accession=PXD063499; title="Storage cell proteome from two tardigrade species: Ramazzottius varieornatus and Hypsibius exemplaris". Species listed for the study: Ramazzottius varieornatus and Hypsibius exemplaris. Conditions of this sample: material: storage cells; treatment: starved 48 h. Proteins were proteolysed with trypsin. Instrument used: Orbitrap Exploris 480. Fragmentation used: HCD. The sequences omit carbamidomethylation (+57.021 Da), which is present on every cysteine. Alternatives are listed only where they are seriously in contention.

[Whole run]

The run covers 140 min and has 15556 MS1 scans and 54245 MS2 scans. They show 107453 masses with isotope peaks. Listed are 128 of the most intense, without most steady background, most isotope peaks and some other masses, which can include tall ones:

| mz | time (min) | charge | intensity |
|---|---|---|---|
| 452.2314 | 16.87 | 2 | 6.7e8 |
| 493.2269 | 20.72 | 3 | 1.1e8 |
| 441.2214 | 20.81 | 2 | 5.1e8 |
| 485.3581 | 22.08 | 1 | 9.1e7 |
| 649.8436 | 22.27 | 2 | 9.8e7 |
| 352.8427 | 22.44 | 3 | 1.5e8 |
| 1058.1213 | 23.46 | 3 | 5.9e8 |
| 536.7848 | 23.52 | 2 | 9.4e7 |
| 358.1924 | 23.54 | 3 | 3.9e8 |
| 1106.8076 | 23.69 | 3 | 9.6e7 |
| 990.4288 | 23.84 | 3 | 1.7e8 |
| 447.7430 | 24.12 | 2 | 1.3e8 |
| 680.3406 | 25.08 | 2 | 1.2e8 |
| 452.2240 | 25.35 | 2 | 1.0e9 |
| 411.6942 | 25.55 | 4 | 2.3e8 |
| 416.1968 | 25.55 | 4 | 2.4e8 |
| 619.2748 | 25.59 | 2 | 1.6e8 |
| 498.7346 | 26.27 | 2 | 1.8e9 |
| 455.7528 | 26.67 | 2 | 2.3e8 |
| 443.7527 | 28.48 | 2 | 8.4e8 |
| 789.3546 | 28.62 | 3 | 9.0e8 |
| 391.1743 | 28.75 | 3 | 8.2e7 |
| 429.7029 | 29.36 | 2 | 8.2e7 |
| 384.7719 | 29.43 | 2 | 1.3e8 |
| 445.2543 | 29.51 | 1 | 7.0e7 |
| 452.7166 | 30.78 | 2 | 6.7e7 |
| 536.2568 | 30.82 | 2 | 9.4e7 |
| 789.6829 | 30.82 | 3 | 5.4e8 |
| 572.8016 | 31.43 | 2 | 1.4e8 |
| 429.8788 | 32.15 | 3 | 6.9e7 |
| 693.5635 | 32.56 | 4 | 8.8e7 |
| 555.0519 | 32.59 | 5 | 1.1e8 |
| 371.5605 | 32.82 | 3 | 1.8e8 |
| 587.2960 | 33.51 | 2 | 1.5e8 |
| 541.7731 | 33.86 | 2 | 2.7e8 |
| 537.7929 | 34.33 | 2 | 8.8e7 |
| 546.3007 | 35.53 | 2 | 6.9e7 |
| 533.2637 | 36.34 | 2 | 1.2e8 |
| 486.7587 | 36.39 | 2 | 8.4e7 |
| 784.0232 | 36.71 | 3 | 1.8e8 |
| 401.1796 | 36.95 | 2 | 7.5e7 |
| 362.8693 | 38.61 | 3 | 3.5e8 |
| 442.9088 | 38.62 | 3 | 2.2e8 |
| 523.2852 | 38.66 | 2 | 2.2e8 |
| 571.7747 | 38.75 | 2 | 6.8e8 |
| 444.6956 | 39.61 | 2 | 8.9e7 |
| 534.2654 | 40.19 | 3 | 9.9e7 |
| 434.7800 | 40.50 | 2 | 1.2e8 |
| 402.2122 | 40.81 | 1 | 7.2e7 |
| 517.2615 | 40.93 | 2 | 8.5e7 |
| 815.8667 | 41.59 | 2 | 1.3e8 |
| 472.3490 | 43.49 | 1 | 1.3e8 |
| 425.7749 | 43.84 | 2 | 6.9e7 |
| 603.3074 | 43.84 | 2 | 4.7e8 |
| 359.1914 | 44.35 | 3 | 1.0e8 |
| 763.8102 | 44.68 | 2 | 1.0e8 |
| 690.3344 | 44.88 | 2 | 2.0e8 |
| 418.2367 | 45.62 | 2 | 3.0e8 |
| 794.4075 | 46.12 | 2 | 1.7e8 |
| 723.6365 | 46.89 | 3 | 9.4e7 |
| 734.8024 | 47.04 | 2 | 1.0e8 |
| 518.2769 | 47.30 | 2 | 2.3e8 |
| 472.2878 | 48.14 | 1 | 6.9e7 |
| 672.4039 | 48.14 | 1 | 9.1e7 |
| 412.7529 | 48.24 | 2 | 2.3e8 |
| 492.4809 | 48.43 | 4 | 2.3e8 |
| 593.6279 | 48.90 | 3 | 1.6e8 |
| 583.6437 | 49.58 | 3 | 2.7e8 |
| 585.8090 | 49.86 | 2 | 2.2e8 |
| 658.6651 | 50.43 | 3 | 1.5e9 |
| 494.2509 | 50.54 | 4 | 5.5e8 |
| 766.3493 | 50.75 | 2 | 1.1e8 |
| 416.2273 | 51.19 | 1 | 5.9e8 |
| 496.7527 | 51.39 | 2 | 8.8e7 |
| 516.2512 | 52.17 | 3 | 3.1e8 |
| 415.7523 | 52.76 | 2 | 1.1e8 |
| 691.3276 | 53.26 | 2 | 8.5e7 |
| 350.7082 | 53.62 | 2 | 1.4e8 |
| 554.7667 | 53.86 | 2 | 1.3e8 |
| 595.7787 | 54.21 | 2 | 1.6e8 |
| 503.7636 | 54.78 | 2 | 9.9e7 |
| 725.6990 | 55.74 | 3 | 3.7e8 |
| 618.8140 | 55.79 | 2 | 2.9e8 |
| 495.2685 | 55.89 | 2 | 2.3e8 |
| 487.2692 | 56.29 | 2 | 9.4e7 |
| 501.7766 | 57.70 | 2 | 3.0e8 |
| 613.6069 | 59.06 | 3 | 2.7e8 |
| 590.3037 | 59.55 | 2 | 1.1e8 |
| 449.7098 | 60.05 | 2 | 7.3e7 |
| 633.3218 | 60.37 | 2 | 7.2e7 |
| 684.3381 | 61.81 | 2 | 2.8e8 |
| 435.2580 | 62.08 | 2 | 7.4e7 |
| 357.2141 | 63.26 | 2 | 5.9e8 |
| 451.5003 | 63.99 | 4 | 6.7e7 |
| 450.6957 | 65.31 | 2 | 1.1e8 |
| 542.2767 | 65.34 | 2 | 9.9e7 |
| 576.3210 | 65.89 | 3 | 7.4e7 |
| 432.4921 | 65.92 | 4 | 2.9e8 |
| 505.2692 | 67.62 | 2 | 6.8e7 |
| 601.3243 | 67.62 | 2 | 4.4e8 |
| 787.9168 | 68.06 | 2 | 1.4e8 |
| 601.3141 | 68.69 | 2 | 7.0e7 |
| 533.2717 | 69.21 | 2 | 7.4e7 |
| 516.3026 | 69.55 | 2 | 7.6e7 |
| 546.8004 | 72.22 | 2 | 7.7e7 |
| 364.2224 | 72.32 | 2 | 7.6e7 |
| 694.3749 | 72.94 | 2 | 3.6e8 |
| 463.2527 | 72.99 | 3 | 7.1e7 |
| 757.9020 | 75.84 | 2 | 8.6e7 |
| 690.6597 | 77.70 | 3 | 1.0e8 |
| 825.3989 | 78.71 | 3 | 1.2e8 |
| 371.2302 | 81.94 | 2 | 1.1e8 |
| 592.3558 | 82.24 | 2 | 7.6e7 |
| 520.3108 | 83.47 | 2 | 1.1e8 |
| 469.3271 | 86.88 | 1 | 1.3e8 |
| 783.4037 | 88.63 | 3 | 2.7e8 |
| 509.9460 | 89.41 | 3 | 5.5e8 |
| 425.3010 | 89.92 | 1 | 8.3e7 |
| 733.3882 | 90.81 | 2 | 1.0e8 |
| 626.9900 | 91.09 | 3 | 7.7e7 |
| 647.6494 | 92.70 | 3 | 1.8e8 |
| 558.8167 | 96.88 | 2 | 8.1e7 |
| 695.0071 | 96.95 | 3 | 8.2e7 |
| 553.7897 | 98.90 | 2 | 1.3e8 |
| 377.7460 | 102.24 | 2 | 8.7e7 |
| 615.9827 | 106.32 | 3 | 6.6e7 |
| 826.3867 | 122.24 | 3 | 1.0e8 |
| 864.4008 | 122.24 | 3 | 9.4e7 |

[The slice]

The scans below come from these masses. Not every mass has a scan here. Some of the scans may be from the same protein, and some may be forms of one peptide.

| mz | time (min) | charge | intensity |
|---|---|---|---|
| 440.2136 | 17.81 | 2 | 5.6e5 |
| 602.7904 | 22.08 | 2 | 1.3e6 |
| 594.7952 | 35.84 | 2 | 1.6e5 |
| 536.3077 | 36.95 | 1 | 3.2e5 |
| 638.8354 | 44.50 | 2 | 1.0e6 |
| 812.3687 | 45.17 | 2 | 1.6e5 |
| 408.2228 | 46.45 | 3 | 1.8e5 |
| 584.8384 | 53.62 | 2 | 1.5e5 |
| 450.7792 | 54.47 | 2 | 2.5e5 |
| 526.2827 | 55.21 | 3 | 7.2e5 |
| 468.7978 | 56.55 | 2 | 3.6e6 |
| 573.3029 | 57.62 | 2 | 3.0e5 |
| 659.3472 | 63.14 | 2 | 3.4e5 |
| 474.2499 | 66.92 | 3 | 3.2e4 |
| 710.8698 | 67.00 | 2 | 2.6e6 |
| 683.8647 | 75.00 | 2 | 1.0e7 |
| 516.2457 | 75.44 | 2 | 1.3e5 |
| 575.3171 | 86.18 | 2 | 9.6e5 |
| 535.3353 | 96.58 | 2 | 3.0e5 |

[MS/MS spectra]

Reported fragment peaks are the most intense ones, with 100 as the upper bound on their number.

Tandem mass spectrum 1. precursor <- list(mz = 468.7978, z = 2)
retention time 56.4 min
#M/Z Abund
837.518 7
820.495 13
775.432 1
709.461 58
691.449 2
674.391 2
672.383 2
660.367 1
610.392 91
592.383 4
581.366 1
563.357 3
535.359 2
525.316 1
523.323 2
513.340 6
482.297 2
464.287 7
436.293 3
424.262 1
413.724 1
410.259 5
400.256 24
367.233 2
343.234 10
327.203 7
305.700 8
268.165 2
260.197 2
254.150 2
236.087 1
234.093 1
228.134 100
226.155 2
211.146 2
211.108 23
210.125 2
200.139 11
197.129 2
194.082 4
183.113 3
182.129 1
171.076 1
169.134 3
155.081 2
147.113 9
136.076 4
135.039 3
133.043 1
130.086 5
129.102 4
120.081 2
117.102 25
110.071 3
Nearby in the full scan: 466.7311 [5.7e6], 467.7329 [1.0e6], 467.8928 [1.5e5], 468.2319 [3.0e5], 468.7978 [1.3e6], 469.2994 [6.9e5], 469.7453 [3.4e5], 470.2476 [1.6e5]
Match: VQVPLGPVK (99%)
Peaks accounted for: 129.102 is y1-H2O; 130.086 is y1-NH3; 147.113 is y1; 155.081 is GP internal; 169.134 is VP-CO internal; 197.129 is VP internal; 200.139 is a2; 210.125 is b2-H2O; 211.108 is b2-NH3; 211.146 is PL internal; 228.134 is b2; 254.150 is GPV internal; 268.165 is PLG internal; 305.700 is y6^2; 327.203 is b3; 343.234 is y3; 367.233 is VPLG internal; 400.256 is y4; 464.287 is PLGPV internal; 513.340 is y5; 610.392 is y6; 674.391 is b7-NH3; 709.461 is y7; 820.495 is y8-NH3; 837.518 is y8

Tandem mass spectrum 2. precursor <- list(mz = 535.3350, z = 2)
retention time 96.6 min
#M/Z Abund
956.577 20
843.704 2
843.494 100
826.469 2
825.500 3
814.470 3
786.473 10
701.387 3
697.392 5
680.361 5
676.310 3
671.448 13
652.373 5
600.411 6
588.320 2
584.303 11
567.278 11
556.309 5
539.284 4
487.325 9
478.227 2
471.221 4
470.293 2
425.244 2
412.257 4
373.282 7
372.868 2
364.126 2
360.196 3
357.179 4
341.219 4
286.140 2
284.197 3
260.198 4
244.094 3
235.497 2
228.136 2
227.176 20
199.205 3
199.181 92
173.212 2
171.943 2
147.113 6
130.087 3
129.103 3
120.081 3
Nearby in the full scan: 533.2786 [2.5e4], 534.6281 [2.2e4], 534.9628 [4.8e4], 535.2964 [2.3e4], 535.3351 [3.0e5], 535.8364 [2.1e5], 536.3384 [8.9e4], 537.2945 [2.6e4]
Match: LLGDALNLIK (99%)
Peaks accounted for: 129.103 is y1-H2O; 130.087 is y1-NH3; 147.113 is y1; 199.181 is a2; 227.176 is b2; 228.136 is LN internal; 244.094 is GDA internal; 260.198 is y2; 284.197 is b3; 286.140 is LGD internal; 341.219 is LNL internal; 357.179 is LGDA internal; 373.282 is y3; 412.257 is ALNL internal; 470.293 is y4-NH3; 487.325 is y4; 600.411 is y5; 671.448 is y6; 680.361 is b7-NH3; 697.392 is b7; 786.473 is y7; 826.469 is y8-NH3; 843.494 is y8; 956.577 is y9

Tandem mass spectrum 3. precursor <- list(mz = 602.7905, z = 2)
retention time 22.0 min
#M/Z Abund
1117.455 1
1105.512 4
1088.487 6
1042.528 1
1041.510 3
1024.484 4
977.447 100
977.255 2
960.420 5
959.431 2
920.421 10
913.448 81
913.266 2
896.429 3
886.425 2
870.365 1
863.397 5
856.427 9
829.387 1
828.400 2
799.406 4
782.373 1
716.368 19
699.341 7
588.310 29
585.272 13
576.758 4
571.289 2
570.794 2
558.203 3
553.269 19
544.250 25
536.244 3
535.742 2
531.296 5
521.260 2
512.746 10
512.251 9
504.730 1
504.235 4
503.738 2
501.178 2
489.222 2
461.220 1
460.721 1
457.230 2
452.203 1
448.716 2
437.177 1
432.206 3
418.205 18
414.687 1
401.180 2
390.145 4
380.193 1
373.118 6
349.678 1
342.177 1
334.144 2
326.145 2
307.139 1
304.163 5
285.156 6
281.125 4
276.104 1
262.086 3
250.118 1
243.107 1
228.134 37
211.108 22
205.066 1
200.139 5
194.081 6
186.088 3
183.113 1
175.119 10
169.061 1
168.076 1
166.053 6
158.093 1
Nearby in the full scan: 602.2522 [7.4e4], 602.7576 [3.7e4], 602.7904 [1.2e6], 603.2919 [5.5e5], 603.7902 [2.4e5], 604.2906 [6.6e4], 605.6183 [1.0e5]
Match: VQGGM(+15.99)QGINER (99%)
Peaks accounted for: 158.093 is y1-NH3; 175.119 is y1; 186.088 is QG internal; 200.139 is a2; 205.066 is GM(+15.99) internal; 211.108 is b2-NH3; 228.134 is b2; 243.107 is QGG internal; 262.086 is GGM(+15.99) internal; 285.156 is b3; 304.163 is y2; 342.177 is b4; 349.678 is y6-H2O^2; 390.145 is QGGM(+15.99) internal; 401.180 is y3-NH3; 418.205 is y3; 432.206 is y7^2; 452.203 is y8-NH3^2; 457.230 is y9-CH4SO^2; 460.721 is y8^2; 461.220 is y8^2 M+1; 489.222 is y9^2; 544.250 is y10-H2O^2; 553.269 is b6-CH4SO; 570.794 is p-CH4SO^2; 571.289 is y5-NH3; 588.310 is y5; 699.341 is y6-NH3; 716.368 is y6; 799.406 is y7-CH4SO; 856.427 is y8-CH4SO; 863.397 is y7; 913.448 is y9-CH4SO; 920.421 is y8; 959.431 is y9-H2O; 960.420 is y9-NH3; 977.447 is y9; 1041.510 is y10-CH4SO; 1088.487 is y10-NH3; 1105.512 is y10

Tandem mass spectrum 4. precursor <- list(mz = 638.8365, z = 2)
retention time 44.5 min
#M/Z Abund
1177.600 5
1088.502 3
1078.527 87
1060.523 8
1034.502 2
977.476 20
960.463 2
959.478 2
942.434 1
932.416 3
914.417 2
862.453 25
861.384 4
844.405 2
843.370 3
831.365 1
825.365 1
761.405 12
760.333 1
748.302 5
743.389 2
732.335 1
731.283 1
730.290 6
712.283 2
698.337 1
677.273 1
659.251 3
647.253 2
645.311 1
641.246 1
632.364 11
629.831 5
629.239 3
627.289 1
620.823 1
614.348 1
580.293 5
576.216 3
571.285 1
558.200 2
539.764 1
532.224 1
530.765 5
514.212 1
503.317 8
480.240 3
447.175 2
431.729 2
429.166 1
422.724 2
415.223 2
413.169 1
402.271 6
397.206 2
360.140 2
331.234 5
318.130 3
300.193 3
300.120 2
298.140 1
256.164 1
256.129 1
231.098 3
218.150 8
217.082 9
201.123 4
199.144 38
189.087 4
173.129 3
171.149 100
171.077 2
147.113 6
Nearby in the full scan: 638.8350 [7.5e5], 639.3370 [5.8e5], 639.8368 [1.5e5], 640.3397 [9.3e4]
Match: VVTDTEETALAK (99%)
Peaks accounted for: 147.113 is y1; 171.149 is a2; 189.087 is TD-CO internal; 199.144 is b2; 201.123 is y2-NH3; 217.082 is TD internal; 218.150 is y2; 231.098 is TE internal; 256.164 is ALA internal; 300.120 is TDT-H2O internal; 300.193 is b3; 318.130 is TDT internal; 331.234 is y3; 360.140 is TEE internal; 397.206 is b4-H2O; 402.271 is y4; 415.223 is b4; 422.724 is y8-H2O^2; 431.729 is y8^2; 447.175 is TDTE internal; 480.240 is y9-H2O^2; 503.317 is y5; 530.765 is y10-H2O^2; 539.764 is y10^2; 580.293 is y11-H2O^2; 614.348 is y6-H2O; 629.831 is p-H2O^2; 632.364 is y6; 645.311 is b6; 743.389 is y7-H2O; 761.405 is y7; 862.453 is y8; 959.478 is y9-H2O; 977.476 is y9; 1060.523 is y10-H2O; 1078.527 is y10; 1177.600 is y11

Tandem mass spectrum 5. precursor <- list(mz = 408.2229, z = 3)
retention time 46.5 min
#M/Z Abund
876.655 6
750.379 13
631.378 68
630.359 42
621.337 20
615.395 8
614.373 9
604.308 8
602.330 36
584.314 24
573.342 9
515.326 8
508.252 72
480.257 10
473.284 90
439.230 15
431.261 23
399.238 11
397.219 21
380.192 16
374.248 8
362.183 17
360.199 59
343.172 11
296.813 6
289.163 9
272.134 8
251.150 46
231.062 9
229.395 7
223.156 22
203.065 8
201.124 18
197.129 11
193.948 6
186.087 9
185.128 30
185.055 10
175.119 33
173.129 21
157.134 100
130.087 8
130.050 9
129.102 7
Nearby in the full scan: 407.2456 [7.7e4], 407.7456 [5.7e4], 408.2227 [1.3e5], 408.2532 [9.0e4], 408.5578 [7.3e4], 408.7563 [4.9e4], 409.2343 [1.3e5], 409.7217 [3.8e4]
Match: HLEQLELANR (99%)
Peaks accounted for: 157.134 is LA-CO internal; 175.119 is y1; 185.128 is LA internal; 186.087 is AN internal; 223.156 is a2; 251.150 is b2; 272.134 is y2-NH3; 289.163 is y2; 343.172 is y3-NH3; 360.199 is y3; 362.183 is b3-H2O; 380.192 is b3; 473.284 is y4; 480.257 is a4; 508.252 is b4; 584.314 is y5-H2O; 602.330 is y5; 604.308 is b5-NH3; 621.337 is b5; 750.379 is b6

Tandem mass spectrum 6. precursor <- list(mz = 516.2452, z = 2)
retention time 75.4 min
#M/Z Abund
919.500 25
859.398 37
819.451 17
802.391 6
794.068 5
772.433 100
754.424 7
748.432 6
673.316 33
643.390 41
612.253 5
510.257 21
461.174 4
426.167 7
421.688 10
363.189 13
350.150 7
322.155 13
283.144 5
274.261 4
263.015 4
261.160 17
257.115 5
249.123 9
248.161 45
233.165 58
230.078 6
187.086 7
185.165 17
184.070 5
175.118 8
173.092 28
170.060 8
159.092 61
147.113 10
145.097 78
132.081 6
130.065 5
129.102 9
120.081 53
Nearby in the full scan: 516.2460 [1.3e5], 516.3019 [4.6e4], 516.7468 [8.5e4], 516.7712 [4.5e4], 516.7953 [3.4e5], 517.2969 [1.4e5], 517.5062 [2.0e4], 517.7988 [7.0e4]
Match: TAWYFDTK (95%)
Peaks accounted for: 120.081 is imm(F); 129.102 is y1-H2O; 145.097 is a2; 147.113 is y1; 159.092 is imm(W); 173.092 is b2; 248.161 is y2; 322.155 is WY-CO internal; 350.150 is WY internal; 363.189 is y3; 421.688 is y6-NH3^2; 426.167 is YFD internal; 510.257 is y4; 673.316 is y5; 859.398 is y6

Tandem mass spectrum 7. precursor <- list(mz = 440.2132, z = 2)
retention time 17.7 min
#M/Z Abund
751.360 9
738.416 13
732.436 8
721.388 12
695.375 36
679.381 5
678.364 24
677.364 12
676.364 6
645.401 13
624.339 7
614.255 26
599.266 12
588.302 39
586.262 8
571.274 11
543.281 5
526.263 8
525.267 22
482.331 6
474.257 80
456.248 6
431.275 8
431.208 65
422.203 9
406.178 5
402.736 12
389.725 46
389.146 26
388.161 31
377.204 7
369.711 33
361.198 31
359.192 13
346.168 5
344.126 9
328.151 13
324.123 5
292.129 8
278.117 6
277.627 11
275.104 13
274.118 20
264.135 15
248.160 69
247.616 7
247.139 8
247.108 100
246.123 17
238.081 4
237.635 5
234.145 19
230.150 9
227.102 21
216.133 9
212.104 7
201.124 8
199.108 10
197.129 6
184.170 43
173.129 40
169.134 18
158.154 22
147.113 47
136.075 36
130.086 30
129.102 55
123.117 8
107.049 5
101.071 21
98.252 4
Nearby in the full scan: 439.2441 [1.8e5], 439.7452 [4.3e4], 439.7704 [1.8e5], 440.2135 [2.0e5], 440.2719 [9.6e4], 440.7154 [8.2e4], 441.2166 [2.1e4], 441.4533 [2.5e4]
Match: QYNPETK (98%)
Peaks accounted for: 101.071 is a1; 129.102 is y1-H2O; 130.086 is y1-NH3; 136.075 is imm(Y); 147.113 is y1; 199.108 is PE-CO internal; 212.104 is NP internal; 227.102 is PE internal; 230.150 is y2-H2O; 237.635 is y4^2; 248.160 is y2; 264.135 is a2; 274.118 is b2-H2O; 275.104 is b2-NH3; 292.129 is b2; 328.151 is PET internal; 359.192 is y3-H2O; 377.204 is y3; 388.161 is b3-H2O; 389.146 is b3-NH3; 406.178 is b3; 431.208 is p-H2O^2; 456.248 is y4-H2O; 474.257 is y4; 571.274 is y5-NH3; 588.302 is y5; 614.255 is b5-H2O; 751.360 is y6

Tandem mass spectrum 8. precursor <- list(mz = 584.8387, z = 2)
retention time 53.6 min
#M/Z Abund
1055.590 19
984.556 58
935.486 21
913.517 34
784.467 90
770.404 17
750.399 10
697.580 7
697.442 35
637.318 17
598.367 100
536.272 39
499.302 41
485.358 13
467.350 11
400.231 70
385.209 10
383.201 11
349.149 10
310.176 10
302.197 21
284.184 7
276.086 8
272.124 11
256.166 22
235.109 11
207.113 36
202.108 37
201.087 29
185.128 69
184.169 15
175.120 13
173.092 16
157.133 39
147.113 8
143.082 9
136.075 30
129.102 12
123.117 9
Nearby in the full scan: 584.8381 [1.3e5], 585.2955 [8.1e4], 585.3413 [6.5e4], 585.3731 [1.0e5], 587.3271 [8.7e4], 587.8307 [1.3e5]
Match: LAAESVVVPQR (99%)
Peaks accounted for: 143.082 is AA internal; 157.133 is a2; 173.092 is AE-CO internal; 175.120 is y1; 185.128 is b2; 201.087 is AE internal; 256.166 is b3; 272.124 is AAE internal; 383.201 is y3-NH3; 385.209 is b4; 400.231 is y3; 499.302 is y4; 598.367 is y5; 697.442 is y6; 784.467 is y7; 913.517 is y8; 984.556 is y9; 1055.590 is y10

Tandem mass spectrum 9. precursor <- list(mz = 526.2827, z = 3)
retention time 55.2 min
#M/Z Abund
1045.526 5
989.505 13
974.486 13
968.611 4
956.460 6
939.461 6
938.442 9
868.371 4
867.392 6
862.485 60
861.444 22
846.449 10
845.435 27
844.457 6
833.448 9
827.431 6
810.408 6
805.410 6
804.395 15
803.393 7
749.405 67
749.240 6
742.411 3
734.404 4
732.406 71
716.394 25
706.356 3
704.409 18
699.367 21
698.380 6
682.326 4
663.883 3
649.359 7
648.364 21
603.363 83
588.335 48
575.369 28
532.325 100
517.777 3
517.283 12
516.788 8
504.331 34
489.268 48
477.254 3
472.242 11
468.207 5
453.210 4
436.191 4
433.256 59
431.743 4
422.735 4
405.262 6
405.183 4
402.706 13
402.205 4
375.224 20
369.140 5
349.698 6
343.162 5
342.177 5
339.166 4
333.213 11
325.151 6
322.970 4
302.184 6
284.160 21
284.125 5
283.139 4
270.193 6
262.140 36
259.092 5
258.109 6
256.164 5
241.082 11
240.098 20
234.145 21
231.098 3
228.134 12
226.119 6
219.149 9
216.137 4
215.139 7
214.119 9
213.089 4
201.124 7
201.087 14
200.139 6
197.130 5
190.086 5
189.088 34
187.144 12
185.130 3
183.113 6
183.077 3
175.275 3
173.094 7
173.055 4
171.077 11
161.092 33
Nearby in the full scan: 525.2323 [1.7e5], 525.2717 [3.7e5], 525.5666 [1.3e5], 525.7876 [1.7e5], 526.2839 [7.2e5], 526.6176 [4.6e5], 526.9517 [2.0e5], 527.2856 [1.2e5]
Match: RLYVAEEQVNLDK (99%)
Peaks accounted for: 173.094 is AE-CO internal; 183.077 is AE-H2O internal; 200.139 is QV-CO internal; 201.087 is AE internal; 214.119 is VN internal; 228.134 is QV internal; 231.098 is EE-CO internal; 240.098 is EQ-H2O internal; 241.082 is EE-H2O internal; 258.109 is EQ internal; 259.092 is EE internal; 262.140 is y2; 270.193 is b2; 302.184 is b5^2; 342.177 is QVN internal; 343.162 is NLD internal; 349.698 is y6-H2O^2; 375.224 is y3; 405.262 is a3; 433.256 is b3; 472.242 is y4-NH3; 489.268 is y4; 504.331 is a4; 532.325 is b4; 575.369 is a5; 588.335 is y5; 603.363 is b5; 698.380 is y6-H2O; 699.367 is y6-NH3; 704.409 is a6; 716.394 is y6; 732.406 is b6; 827.431 is y7-H2O; 833.448 is a7; 845.435 is y7; 861.444 is b7; 956.460 is y8-H2O; 974.486 is y8; 989.505 is b8; 1045.526 is y9

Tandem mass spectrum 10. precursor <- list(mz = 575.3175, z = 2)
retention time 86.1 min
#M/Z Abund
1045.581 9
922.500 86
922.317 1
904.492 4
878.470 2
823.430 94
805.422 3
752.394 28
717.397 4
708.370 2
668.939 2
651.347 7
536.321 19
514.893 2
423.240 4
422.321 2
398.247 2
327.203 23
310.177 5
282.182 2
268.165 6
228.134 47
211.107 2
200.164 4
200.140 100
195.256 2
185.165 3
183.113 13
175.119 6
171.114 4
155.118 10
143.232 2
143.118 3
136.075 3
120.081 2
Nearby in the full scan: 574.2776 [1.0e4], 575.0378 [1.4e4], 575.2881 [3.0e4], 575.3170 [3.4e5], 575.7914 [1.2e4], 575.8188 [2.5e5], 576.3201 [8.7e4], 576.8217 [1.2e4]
Match: NLVATDLFTR (99%)
Peaks accounted for: 120.081 is imm(F); 143.118 is VA-CO internal; 171.114 is VA internal; 175.119 is y1; 200.140 is a2; 211.107 is b2-NH3; 228.134 is b2; 310.177 is b3-NH3; 327.203 is b3; 423.240 is y3; 536.321 is y4; 651.347 is y5; 752.394 is y6; 805.422 is y7-H2O; 823.430 is y7; 904.492 is y8-H2O; 922.500 is y8

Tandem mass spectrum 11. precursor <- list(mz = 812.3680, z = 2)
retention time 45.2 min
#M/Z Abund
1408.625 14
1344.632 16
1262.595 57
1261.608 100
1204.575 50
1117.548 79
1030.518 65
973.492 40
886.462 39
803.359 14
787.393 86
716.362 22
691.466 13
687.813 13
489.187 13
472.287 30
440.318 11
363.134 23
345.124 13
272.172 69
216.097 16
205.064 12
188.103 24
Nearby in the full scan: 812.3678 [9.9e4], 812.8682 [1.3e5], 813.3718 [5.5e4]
Match: NTM(+15.99)GSSGSVAEDSIPR (99%)
Peaks accounted for: 188.103 is a2; 205.064 is M(+15.99)G internal; 216.097 is b2; 272.172 is y2; 345.124 is b3-H2O; 363.134 is b3; 472.287 is y4; 716.362 is y6; 787.393 is y7; 803.359 is p-H2O^2; 886.462 is y8; 973.492 is y9; 1030.518 is y10; 1117.548 is y11; 1204.575 is y12; 1261.608 is y13; 1344.632 is y14-CH4SO; 1408.625 is y14

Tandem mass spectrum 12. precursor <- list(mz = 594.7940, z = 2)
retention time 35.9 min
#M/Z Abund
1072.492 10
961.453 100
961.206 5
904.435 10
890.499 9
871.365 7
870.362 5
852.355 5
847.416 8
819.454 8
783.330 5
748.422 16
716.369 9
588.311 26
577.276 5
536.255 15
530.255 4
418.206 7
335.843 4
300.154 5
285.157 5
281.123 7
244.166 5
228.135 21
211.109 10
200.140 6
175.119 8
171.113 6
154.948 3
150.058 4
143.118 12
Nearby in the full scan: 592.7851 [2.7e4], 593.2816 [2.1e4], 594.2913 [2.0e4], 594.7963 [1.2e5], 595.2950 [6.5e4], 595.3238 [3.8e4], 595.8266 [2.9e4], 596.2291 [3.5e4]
Against scan 3, the neutral mass is about 15.99 Da lighter. The peaks in common include that scan's b2, b3, y1, y3, y5 and y6. Moved by the same mass: that scan's y7 to 847.416, y8 to 904.435, y9 to 961.453.
Match: VQGGMQGINER (99%)
Peaks accounted for: 143.118 is GI-CO internal; 171.113 is GI internal; 175.119 is y1; 200.140 is a2; 211.109 is b2-NH3; 228.135 is b2; 285.157 is b3; 418.206 is y3; 536.255 is y10-H2O^2; 588.311 is y5; 716.369 is y6; 847.416 is y7; 904.435 is y8; 961.453 is y9; 1072.492 is y10-NH3

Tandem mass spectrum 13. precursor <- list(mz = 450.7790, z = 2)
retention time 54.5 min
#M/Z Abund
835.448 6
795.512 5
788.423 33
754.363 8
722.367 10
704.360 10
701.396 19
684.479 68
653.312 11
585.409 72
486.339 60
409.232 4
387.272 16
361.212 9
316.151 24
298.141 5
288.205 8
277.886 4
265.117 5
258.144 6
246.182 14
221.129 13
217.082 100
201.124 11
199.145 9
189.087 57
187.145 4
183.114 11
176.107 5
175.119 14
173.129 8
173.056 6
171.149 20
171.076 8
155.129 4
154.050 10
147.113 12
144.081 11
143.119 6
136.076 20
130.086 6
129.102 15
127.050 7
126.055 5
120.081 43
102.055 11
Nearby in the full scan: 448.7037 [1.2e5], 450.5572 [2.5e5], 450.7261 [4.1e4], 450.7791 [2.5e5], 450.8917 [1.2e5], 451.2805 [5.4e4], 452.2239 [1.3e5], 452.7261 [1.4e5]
Match: SEVVVVIR (99%)
Peaks accounted for: 102.055 is imm(E); 171.149 is VV-CO internal; 175.119 is y1; 189.087 is a2; 199.145 is VV internal; 217.082 is b2; 288.205 is y2; 298.141 is b3-H2O; 316.151 is b3; 387.272 is y3; 486.339 is y4; 585.409 is y5; 684.479 is y6; 795.512 is y7-H2O

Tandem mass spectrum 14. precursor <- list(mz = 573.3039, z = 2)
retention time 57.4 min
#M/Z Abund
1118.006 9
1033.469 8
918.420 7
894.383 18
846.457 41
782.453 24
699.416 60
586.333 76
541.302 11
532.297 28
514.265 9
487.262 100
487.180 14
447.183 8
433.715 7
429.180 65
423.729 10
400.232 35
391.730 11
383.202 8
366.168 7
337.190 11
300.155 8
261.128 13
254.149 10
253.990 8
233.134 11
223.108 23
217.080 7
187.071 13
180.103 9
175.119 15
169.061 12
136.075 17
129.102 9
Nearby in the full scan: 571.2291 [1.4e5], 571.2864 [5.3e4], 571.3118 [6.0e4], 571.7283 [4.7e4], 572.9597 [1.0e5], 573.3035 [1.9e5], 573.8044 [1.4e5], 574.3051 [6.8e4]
Match: EGIM(+15.99)LVSPQR (99%)
Peaks accounted for: 169.061 is b2-H2O; 175.119 is y1; 187.071 is b2; 233.134 is IM(+15.99)-CO internal; 261.128 is IM(+15.99) internal; 300.155 is b3; 383.202 is y3-NH3; 391.730 is y7-CH4SO^2; 400.232 is y3; 423.729 is y7^2; 429.180 is b4-H2O; 447.183 is b4; 487.262 is y4; 541.302 is p-CH4SO^2; 586.333 is y5; 699.416 is y6; 782.453 is y7-CH4SO; 846.457 is y7

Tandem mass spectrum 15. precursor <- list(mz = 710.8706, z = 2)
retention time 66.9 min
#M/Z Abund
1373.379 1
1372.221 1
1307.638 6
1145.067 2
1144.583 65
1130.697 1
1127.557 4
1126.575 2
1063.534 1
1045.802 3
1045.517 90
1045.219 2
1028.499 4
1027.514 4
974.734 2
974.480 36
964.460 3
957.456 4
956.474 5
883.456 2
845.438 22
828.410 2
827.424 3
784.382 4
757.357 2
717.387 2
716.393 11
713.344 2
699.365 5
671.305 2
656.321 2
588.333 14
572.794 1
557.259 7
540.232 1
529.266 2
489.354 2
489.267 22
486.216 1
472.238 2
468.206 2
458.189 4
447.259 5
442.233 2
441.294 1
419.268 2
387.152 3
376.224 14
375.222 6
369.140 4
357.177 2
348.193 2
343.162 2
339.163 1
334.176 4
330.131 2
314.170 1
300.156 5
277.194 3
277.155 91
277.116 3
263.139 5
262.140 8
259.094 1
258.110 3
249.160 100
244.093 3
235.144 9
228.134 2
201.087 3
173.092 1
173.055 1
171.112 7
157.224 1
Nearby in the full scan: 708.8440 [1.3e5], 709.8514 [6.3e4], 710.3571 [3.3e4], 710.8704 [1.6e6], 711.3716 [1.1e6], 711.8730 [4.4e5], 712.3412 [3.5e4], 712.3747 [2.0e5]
Compared with scan 9, the neutral mass is about 156.10 Da lighter. The peaks in common include scan 9's y2, y3, y4, y5, y6, y7, y8 and y9. Moved by the same mass: scan 9's b3 to 277.155 (b2 here), b4 to 376.224 (b3 here), b5 to 447.259 (b4 here).
Match: LYVAEEQVNLDK (99%)
Peaks accounted for: 171.112 is VA internal; 173.092 is AE-CO internal; 201.087 is AE internal; 228.134 is QV internal; 235.144 is YV-CO internal; 249.160 is a2; 258.110 is EQ internal; 259.094 is EE internal; 262.140 is y2; 263.139 is YV internal; 277.155 is b2; 300.156 is VAE internal; 330.131 is AEE internal; 334.176 is YVA internal; 343.162 is NLD internal; 357.177 is EQV internal; 369.140 is EEQ-H2O internal; 375.222 is y3; 376.224 is b3; 387.152 is EEQ internal; 419.268 is a4; 447.259 is b4; 458.189 is AEEQ internal; 472.238 is y4-NH3; 486.216 is EEQV internal; 489.267 is y4; 572.794 is y10^2; 588.333 is y5; 699.365 is y6-NH3; 716.393 is y6; 827.424 is y7-H2O; 828.410 is y7-NH3; 845.438 is y7; 956.474 is y8-H2O; 957.456 is y8-NH3; 974.480 is y8; 1027.514 is y9-H2O; 1028.499 is b9-H2O; 1045.517 is y9; 1126.575 is y10-H2O; 1127.557 is y10-NH3; 1144.583 is y10; 1307.638 is y11

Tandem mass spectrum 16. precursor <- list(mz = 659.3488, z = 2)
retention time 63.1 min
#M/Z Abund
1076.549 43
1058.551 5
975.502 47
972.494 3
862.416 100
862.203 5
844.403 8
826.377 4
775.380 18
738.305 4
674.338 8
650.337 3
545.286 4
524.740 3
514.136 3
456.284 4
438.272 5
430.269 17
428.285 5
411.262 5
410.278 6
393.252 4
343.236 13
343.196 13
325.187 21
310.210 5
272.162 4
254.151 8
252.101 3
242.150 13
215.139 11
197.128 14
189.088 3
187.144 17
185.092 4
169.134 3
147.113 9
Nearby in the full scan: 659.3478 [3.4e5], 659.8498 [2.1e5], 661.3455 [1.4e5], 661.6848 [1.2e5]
Match: AGLTLSTEDSPVK (99%)
Peaks accounted for: 147.113 is y1; 169.134 is PV-CO internal; 185.092 is SP internal; 187.144 is LT-CO internal; 189.088 is ST internal; 197.128 is PV internal; 215.139 is LT internal; 242.150 is b3; 254.151 is GLT-H2O internal; 272.162 is GLT internal; 325.187 is b4-H2O; 343.196 is b4; 343.236 is y3; 428.285 is a5; 430.269 is y4; 438.272 is b5-H2O; 456.284 is b5; 545.286 is y5; 650.337 is p-H2O^2; 674.338 is y6; 775.380 is y7; 844.403 is y8-H2O; 862.416 is y8; 975.502 is y9; 1058.551 is y10-H2O; 1076.549 is y10

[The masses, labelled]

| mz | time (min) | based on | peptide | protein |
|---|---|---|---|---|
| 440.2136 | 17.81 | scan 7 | QYNPETK | Thyroglobulin type-1 domain-containing protein (A0A1D1URX1) |
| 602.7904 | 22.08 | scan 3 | VQGGM(+15.99)QGINER | RNA helicase (A0A1D1UDR6) |
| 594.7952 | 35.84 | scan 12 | VQGGMQGINER | RNA helicase (A0A1D1UDR6) |
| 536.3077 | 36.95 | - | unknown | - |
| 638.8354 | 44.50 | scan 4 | VVTDTEETALAK | Eukaryotic translation initiation factor 2 subunit 1 (A0A1D1VDK2) |
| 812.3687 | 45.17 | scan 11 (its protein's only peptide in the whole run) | NTM(+15.99)GSSGSVAEDSIPR | Uncharacterized protein (A0A1D1VSZ6) (rests on one peptide) |
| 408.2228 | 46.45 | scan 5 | HLEQLELANR | Eukaryotic translation initiation factor 2 subunit 1 (A0A1D1VDK2) |
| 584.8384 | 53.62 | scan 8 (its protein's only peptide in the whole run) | LAAESVVVPQR | Uncharacterized protein (A0A1D1URF4) (rests on one peptide) |
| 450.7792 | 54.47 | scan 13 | SEVVVVIR | Eukaryotic translation initiation factor 2 subunit 1 (A0A1D1VDK2) |
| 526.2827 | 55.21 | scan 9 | RLYVAEEQVNLDK | RNA helicase (A0A1D1UDR6) |
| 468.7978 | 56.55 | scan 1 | VQVPLGPVK | Thyroglobulin type-1 domain-containing protein (A0A1D1URX1) |
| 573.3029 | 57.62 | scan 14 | EGIM(+15.99)LVSPQR | Thyroglobulin type-1 domain-containing protein (A0A1D1URX1) |
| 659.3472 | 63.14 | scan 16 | AGLTLSTEDSPVK | Eukaryotic translation initiation factor 2 subunit 1 (A0A1D1VDK2) |
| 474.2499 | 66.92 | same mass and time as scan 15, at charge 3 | LYVAEEQVNLDK | RNA helicase (A0A1D1UDR6) |
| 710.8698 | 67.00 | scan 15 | LYVAEEQVNLDK | RNA helicase (A0A1D1UDR6) |
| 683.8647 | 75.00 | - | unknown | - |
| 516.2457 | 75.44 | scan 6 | TAWYFDTK | Eukaryotic translation initiation factor 2 subunit 1 (A0A1D1VDK2) |
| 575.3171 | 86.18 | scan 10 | NLVATDLFTR | RNA helicase (A0A1D1UDR6) |
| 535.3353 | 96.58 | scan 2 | LLGDALNLIK | Eukaryotic translation initiation factor 2 subunit 1 (A0A1D1VDK2) |

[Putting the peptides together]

- Scans 1, 7 and 14: 3 peptides of Thyroglobulin type-1 domain-containing protein (RvY_04314, A0A1D1URX1). These scans cover residues 34-42, 91-100 and 140-146 of its 234 residues.
- Scans 2, 4, 5, 6, 13 and 16: 6 peptides of Eukaryotic translation initiation factor 2 subunit 1 (RvY_10668-1, A0A1D1VDK2). These scans cover residues 67-74, 133-140, 212-224, 248-257 and 275-296 of its 332 residues.
- Scans 3, 9, 10, 12 and 15: 4 peptides of RNA helicase (RvY_00717-1, A0A1D1UDR6). These scans cover residues 382-391, 462-474 and 509-519 of its 530 residues.